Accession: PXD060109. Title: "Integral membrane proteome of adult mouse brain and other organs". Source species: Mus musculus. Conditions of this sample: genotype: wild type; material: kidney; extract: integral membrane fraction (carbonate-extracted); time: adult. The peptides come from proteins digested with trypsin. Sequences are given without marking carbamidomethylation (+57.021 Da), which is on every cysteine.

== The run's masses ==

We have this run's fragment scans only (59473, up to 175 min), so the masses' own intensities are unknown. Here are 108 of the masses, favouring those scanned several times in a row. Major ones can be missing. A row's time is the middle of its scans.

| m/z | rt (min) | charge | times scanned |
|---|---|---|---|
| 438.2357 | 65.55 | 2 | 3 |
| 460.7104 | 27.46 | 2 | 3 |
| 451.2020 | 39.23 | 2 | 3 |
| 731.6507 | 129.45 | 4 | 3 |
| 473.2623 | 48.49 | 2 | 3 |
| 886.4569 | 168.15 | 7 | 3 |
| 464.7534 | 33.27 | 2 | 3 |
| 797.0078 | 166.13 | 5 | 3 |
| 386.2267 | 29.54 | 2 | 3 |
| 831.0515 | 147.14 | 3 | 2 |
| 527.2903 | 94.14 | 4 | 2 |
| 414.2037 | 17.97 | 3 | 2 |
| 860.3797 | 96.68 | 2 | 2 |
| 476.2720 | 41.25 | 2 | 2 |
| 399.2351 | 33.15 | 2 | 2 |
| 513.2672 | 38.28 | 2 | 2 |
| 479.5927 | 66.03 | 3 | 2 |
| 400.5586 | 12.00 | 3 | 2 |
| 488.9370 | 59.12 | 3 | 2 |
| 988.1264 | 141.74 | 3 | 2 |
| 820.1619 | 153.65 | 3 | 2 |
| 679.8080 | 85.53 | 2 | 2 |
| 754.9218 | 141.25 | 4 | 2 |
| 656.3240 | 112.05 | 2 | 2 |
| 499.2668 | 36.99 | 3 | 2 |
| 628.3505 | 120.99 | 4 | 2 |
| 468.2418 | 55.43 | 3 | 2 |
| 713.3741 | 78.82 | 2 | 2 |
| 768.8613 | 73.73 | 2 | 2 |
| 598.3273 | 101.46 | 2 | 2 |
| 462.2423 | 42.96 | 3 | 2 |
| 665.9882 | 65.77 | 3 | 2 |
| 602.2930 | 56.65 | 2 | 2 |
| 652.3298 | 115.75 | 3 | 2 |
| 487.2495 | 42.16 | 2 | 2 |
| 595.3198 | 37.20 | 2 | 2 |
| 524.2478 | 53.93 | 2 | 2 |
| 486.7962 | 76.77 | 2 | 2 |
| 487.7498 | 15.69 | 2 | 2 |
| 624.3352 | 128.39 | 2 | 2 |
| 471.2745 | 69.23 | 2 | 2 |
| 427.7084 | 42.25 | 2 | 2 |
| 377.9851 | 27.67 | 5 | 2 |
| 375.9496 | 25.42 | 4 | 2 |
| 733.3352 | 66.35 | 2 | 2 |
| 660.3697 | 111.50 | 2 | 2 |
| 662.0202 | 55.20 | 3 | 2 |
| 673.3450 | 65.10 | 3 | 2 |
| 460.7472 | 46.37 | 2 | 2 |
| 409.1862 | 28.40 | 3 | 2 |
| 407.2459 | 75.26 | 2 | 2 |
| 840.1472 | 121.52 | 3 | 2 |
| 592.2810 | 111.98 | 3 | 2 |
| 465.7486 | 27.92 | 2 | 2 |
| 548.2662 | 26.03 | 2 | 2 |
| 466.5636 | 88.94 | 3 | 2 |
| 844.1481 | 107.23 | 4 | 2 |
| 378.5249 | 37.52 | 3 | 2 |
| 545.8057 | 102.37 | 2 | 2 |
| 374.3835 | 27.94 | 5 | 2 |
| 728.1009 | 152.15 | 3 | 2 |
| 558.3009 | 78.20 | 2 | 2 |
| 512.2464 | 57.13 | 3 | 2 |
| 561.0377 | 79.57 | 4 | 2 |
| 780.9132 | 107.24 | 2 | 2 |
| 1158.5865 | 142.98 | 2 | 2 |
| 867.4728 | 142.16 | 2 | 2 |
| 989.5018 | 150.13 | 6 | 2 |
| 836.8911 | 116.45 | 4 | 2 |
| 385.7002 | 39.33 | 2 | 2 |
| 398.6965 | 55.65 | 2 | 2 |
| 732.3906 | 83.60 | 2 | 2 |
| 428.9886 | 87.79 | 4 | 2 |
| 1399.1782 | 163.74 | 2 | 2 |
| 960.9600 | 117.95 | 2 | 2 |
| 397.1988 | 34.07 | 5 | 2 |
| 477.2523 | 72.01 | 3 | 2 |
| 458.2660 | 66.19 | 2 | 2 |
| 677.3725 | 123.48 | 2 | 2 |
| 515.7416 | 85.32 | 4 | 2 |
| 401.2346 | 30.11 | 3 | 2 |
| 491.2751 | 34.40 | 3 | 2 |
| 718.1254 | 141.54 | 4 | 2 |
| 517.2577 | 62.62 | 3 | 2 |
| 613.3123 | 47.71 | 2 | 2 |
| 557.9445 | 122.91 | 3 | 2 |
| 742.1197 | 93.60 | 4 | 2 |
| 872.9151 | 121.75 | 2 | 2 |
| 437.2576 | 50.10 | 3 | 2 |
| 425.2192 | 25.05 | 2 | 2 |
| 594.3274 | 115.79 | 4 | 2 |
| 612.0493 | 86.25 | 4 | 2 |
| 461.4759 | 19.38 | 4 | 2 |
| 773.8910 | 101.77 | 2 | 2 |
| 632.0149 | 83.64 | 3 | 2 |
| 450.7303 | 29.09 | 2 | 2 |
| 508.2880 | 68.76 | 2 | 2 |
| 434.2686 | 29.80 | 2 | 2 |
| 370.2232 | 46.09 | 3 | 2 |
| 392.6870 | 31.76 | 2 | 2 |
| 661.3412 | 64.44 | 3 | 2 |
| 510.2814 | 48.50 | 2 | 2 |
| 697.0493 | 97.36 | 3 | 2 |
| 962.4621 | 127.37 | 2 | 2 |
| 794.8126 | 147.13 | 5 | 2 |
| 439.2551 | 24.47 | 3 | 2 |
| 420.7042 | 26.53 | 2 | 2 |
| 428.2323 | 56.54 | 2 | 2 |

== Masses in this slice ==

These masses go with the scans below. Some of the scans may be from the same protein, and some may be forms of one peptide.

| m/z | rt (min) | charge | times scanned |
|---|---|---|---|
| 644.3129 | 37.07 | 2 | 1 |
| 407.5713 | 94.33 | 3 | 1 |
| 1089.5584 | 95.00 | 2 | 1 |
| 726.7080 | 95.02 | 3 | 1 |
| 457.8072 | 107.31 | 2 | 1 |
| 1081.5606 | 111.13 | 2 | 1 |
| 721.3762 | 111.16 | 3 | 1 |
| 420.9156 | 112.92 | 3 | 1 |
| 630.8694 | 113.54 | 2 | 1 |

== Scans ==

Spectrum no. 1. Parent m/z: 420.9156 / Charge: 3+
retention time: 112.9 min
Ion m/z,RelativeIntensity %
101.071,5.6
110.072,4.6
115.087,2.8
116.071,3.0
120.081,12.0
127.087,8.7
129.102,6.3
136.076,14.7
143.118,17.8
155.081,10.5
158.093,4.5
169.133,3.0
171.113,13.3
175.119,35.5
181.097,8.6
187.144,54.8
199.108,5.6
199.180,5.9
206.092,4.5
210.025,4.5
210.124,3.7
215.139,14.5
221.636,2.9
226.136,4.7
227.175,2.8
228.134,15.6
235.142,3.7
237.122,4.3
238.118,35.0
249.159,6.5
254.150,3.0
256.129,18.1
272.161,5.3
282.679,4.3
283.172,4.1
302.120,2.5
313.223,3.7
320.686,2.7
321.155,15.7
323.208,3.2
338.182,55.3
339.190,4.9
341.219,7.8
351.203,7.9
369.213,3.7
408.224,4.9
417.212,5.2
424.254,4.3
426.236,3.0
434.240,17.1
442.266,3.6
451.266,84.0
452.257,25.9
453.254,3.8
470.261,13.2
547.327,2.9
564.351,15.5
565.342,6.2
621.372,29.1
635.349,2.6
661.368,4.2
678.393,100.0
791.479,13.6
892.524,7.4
Proposed sequence: TLGPTLGGLLYR
Conf.: 0.99
Source protein: Solute carrier family 22 member 18 (Slc67a1, Q78KK3)
Assigned peaks:
175.12 y1
338.18 y2
451.27 y3
226.14 y3(2+)
564.35 y4
282.68 y4(2+)
621.37 y5
678.39 y6
791.48 y7
892.52 y8
215.14 b2
272.16 b3
369.21 b4
470.26 b5
158.09 y1-NH3
321.16 y2-NH3
434.24 y3-NH3
547.33 y4-NH3
661.37 y6-NH3
254.15 b3-H2O
351.20 b4-H2O
187.14 a2
341.22 a4
442.27 a5
127.09 internal GP-CO
143.12 internal LG-CO
155.08 internal GP
171.11 internal LG
181.10 internal PT-H2O
199.11 internal PT
199.18 internal LL-CO
227.18 internal LL
228.13 internal LGG
238.12 internal GPT-H2O
256.13 internal GPT
426.24 internal PTLGG
136.08 imm Y

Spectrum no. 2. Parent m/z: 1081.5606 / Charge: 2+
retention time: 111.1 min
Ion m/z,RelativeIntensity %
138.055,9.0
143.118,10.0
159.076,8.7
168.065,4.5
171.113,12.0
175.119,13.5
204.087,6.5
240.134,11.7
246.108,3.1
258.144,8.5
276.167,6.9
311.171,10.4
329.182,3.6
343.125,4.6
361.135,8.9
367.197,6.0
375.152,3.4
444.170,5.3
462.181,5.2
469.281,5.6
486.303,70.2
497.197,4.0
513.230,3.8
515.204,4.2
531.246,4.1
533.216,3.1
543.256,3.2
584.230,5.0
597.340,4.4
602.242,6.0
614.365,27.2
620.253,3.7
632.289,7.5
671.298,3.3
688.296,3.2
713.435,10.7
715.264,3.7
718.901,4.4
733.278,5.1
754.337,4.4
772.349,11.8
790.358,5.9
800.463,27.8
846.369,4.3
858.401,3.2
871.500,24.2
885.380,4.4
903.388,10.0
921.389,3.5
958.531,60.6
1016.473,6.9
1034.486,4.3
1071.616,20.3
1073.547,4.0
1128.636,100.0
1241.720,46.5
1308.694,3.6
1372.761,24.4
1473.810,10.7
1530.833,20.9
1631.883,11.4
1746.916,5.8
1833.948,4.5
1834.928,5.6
Proposed sequence: AVSASDTGTMLGLSASVQPLTR
Conf.: 0.99
Source protein: Solute carrier family 22 member 18 (Slc67a1, Q78KK3)
Assigned peaks:
175.12 y1
276.17 y2
486.30 y4
614.37 y5
713.44 y6
800.46 y7
871.50 y8
958.53 y9
1071.62 y10
1128.64 y11
1241.72 y12
1372.76 y13
1473.81 y14
1530.83 y15
1631.88 y16
1746.92 y17
1833.95 y18
171.11 b2
258.14 b3
329.18 b4
531.25 b6
632.29 b7
790.36 b9
1034.49 b11
469.28 y4-NH3
597.34 y5-NH3
240.13 b3-H2O
311.17 b4-H2O
513.23 b6-H2O
671.30 b8-H2O
772.35 b9-H2O
903.39 b10-H2O
1016.47 b11-H2O
143.12 a2
159.08 internal SA
246.11 internal SAS
361.14 internal SASD
375.15 internal ASDT

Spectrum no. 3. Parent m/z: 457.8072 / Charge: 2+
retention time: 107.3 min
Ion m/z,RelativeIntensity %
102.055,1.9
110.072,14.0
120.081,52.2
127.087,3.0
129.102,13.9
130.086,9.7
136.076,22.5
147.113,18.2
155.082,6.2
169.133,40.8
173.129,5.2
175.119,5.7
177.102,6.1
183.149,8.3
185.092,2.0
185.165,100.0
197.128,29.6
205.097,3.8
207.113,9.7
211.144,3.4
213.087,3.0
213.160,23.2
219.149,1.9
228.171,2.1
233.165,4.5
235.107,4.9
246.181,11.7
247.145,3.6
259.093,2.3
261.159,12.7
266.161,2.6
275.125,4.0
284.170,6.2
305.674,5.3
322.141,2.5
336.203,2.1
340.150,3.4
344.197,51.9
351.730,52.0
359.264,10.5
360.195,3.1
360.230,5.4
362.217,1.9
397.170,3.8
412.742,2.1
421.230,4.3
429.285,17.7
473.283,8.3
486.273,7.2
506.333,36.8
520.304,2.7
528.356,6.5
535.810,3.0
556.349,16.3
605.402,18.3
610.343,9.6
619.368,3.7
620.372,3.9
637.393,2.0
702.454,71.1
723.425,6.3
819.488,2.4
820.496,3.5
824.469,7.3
Proposed sequence: VLPVFLVK
Conf.: 0.99
Source protein: Solute carrier family 22 member 18 (Slc67a1, Q78KK3)
Assigned peaks:
147.11 y1
246.18 y2
359.26 y3
506.33 y4
605.40 y5
702.45 y6
351.73 y6(2+)
213.16 b2
556.35 b5
129.10 y1-H2O
130.09 y1-NH3
228.17 y2-H2O
185.17 a2
528.36 a5
169.13 internal PV-CO
183.15 internal LP-CO
197.13 internal PV
211.14 internal LP
219.15 internal VF-CO
233.17 internal FL-CO
247.15 internal VF
261.16 internal FL
344.20 internal PVF
360.23 internal VFL
120.08 imm F

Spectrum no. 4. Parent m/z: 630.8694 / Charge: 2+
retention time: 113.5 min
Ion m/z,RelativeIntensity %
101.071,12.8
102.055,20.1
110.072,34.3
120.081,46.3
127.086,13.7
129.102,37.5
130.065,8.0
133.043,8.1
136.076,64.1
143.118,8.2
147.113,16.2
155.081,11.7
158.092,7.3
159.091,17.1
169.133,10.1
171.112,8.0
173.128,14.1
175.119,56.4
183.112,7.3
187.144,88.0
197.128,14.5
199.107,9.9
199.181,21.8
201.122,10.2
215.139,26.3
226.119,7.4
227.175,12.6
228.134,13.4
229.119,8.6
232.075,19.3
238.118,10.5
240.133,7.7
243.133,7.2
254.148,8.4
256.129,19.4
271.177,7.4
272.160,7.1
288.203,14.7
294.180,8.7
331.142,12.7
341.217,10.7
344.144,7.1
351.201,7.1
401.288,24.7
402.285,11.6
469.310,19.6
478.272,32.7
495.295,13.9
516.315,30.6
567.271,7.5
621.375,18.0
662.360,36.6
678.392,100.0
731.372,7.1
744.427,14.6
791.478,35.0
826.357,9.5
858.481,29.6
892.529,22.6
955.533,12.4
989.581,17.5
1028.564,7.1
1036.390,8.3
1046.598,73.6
The same neutral mass as scan 1, at another charge. The peaks in common include that scan's b2, b3, y1, y5, y6, y7 and y8.
Proposed sequence: TLGPTLGGLLYR
Conf.: 0.95
Source protein: Solute carrier family 22 member 18 (Slc67a1, Q78KK3)
Assigned peaks:
175.12 y1
621.38 y5
678.39 y6
791.48 y7
892.53 y8
989.58 y9
495.30 y9(2+)
1046.60 y10
215.14 b2
272.16 b3
158.09 y1-NH3
197.13 b2-H2O
254.15 b3-H2O
351.20 b4-H2O
187.14 a2
127.09 internal GP-CO
143.12 internal LG-CO
155.08 internal GP
171.11 internal LG
199.11 internal PT
199.18 internal LL-CO
227.18 internal LL
228.13 internal LGG
238.12 internal GPT-H2O
256.13 internal GPT
341.22 internal LGGL
136.08 imm Y

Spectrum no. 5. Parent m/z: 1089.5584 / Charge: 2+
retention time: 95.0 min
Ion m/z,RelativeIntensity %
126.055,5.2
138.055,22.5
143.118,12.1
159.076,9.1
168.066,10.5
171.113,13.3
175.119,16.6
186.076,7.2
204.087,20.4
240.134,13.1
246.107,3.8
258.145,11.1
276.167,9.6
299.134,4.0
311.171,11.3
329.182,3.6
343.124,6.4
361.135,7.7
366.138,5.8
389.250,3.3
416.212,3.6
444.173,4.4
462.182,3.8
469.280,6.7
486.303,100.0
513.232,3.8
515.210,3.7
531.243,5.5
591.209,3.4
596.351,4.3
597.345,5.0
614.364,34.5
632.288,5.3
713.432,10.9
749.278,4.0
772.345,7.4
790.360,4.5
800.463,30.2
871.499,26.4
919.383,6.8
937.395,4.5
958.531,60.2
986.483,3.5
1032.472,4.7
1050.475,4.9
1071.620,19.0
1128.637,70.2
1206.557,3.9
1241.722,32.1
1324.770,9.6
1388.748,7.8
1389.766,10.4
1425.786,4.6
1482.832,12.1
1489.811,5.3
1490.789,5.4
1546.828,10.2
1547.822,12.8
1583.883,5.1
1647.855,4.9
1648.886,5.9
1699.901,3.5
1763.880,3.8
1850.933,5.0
Against scan 2, the neutral mass is about 16.00 Da heavier. Recurring here: scan 2's y5, y6, y7, y8, y9, y10, y11 and y12. Shifted by that mass: scan 2's b11 to 1050.48, y13 to 1388.75, y14 to 1489.81, y15 to 1546.83, y16 to 1647.86.
Proposed sequence: AVSASDTGTM(ox)LGLSASVQPLTR
Conf.: 0.99
Source protein: Solute carrier family 22 member 18 (Slc67a1, Q78KK3)
Assigned peaks:
175.12 y1
276.17 y2
389.25 y3
486.30 y4
614.36 y5
713.43 y6
800.46 y7
871.50 y8
958.53 y9
1071.62 y10
1128.64 y11
1241.72 y12
1388.75 y13
1489.81 y14
1546.83 y15
1647.86 y16
171.11 b2
258.15 b3
329.18 b4
416.21 b5
531.24 b6
632.29 b7
790.36 b9
937.40 b10
1050.48 b11
469.28 y4-NH3
596.35 y5-H2O
1482.83 y15-CH4SO
1583.88 y16-CH4SO
240.13 b3-H2O
311.17 b4-H2O
513.23 b6-H2O
772.35 b9-H2O
919.38 b10-H2O
986.48 b11-CH4SO
1032.47 b11-H2O
143.12 a2
159.08 internal SA
246.11 internal SAS
361.14 internal SASD
1547.82 y15 M+1

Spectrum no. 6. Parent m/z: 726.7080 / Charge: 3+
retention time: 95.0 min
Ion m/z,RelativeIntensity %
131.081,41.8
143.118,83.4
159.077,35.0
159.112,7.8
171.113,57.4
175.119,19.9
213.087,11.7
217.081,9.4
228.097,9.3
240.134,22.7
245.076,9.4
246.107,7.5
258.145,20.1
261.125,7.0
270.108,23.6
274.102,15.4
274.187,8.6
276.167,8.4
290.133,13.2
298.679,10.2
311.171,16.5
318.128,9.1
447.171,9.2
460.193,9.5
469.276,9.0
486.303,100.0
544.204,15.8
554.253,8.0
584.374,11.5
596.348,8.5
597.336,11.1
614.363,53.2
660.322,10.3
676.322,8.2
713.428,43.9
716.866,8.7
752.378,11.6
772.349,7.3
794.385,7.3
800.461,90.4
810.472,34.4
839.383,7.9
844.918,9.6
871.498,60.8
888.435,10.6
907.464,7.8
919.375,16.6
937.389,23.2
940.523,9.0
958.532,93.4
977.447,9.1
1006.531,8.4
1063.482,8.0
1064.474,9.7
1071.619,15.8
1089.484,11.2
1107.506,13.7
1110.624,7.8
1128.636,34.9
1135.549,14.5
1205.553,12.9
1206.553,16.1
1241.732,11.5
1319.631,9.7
Same neutral mass as scan 5, at another charge and at about the same time. Shared peaks include scan 5's y4, y5, y6, y7, y8, y9, y10 and y11.
Proposed sequence: AVSASDTGTM(ox)LGLSASVQPLTR
Conf.: 0.99
Source protein: Solute carrier family 22 member 18 (Slc67a1, Q78KK3)
Assigned peaks:
175.12 y1
276.17 y2
486.30 y4
614.36 y5
713.43 y6
800.46 y7
871.50 y8
958.53 y9
1071.62 y10
1128.64 y11
171.11 b2
258.15 b3
937.39 b10
1107.51 b12
469.28 y4-NH3
596.35 y5-H2O
597.34 y5-NH3
298.68 y5-H2O(2+)
940.52 y9-H2O
1110.62 y11-H2O
240.13 b3-H2O
311.17 b4-H2O
772.35 b9-H2O
919.38 b10-H2O
1089.48 b12-H2O
143.12 a2
217.08 internal DT
228.10 internal SAS-H2O
246.11 internal SAS
261.13 internal M(ox)L
Likely co-fragmented peptide: SADESGQALLAASHYASDEVR/3 at m/z 726.34, with b2 159.08, b3 274.10, y2 274.19, y6 676.32, y9 1063.48, y11 1205.55

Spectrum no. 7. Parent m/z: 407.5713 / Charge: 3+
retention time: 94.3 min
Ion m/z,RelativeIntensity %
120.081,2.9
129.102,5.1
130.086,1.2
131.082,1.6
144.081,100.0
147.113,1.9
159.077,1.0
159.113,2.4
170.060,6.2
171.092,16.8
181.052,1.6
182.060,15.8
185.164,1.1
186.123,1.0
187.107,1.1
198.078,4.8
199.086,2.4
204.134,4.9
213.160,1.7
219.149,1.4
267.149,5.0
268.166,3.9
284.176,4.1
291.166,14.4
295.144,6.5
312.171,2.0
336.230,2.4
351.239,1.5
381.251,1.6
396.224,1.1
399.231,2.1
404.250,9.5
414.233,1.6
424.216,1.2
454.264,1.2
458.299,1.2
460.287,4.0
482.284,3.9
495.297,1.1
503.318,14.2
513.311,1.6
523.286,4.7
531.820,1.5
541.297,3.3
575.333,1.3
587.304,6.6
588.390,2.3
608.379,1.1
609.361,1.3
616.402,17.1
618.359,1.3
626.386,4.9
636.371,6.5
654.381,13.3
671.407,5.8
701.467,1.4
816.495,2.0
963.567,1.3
Proposed sequence: ASVFDLKAITR
Conf.: 0.90
Source protein: Solute carrier family 22 member 18 (Slc67a1, Q78KK3)
Assigned peaks:
460.29 y4
588.39 y5
701.47 y6
351.24 y6(2+)
816.50 y7
963.57 y8
482.28 y8(2+)
531.82 y9(2+)
575.33 y10(2+)
159.08 b2
186.12 y3-H2O(2+)
131.08 a2
120.08 imm F

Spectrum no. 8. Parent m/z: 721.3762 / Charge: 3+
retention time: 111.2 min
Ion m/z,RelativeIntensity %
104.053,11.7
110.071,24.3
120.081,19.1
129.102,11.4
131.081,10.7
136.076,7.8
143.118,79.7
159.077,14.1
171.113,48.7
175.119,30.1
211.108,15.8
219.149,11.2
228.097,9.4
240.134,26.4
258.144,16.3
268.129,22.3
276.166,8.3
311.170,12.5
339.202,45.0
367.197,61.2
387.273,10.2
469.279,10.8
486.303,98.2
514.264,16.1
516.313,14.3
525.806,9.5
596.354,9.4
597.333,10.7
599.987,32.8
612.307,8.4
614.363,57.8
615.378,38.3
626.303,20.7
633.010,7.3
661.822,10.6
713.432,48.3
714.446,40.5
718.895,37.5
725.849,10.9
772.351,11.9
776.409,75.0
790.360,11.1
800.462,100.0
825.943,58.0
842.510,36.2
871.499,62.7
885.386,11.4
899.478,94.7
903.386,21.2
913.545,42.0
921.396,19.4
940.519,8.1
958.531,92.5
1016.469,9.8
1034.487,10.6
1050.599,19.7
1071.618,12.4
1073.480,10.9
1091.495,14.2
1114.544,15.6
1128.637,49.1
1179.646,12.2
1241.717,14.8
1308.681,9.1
Same neutral mass as scan 2, at another charge and at about the same time. Recurring here: scan 2's y5, y6, y7, y8, y9, y10, y11 and y12.
Proposed sequence: AVSASDTGTMLGLSASVQPLTR
Conf.: 0.99
Source protein: Solute carrier family 22 member 18 (Slc67a1, Q78KK3)
Assigned peaks:
175.12 y1
276.17 y2
486.30 y4
614.36 y5
713.43 y6
800.46 y7
871.50 y8
958.53 y9
1071.62 y10
1128.64 y11
1241.72 y12
171.11 b2
258.14 b3
790.36 b9
921.40 b10
1034.49 b11
1091.50 b12
469.28 y4-NH3
596.35 y5-H2O
597.33 y5-NH3
940.52 y9-H2O
240.13 b3-H2O
311.17 b4-H2O
772.35 b9-H2O
903.39 b10-H2O
1016.47 b11-H2O
143.12 a2
131.08 internal SA-CO
159.08 internal SA
339.20 internal QPL
104.05 imm M

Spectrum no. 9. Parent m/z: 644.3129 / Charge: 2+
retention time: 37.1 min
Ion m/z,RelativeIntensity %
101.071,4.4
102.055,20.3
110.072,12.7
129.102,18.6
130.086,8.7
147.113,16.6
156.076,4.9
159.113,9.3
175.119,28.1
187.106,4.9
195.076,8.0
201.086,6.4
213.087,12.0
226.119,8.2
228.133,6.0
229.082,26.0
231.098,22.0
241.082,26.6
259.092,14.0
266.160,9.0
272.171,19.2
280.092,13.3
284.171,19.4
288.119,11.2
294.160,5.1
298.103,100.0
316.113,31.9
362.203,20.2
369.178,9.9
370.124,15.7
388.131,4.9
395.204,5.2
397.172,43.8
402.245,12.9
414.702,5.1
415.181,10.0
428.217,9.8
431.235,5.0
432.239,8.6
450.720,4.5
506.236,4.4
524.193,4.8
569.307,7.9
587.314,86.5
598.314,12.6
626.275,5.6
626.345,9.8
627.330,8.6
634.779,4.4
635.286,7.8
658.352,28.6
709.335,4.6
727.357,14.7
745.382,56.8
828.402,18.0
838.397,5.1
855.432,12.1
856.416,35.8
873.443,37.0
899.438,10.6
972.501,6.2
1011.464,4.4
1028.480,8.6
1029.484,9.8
Proposed sequence: (fo)-EASVQSAPQGGTK
Conf.: 0.90
Source protein: Solute carrier family 22 member 18 (Slc67a1, Q78KK3)
Assigned peaks:
147.11 y1
362.20 y4
587.31 y6
294.16 y6(2+)
658.35 y7
745.38 y8
873.44 y9
229.08 b2
316.11 b3
415.18 b4
129.10 y1-H2O
130.09 y1-NH3
569.31 y6-H2O
855.43 y9-H2O
856.42 y9-NH3
428.22 y9-H2O(2+)
298.10 b3-H2O
397.17 b4-H2O
201.09 a2
288.12 a3
159.11 internal SV-CO
187.11 internal SV
226.12 internal PQ
228.13 internal VQ
101.07 imm Q
102.06 imm E

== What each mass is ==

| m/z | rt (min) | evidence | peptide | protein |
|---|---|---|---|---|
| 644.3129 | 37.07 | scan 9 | (fo)-EASVQSAPQGGTK | Slc67a1 |
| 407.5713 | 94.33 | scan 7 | ASVFDLKAITR | Slc67a1 |
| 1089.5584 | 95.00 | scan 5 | AVSASDTGTM(ox)LGLSASVQPLTR | Slc67a1 |
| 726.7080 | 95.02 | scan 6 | AVSASDTGTM(ox)LGLSASVQPLTR | Slc67a1 |
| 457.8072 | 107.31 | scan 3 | VLPVFLVK | Slc67a1 |
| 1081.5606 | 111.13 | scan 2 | AVSASDTGTMLGLSASVQPLTR | Slc67a1 |
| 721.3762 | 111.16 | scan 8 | AVSASDTGTMLGLSASVQPLTR | Slc67a1 |
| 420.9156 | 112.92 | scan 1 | TLGPTLGGLLYR | Slc67a1 |
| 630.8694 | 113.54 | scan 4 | TLGPTLGGLLYR | Slc67a1 |

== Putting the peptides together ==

- Scans 1, 2, 3, 4, 5, 6, 7, 8 and 9: 5 peptides of Solute carrier family 22 member 18 (Slc67a1, Q78KK3). These scans cover residues 192-215, 222-229 and 338-371 of its 406 residues.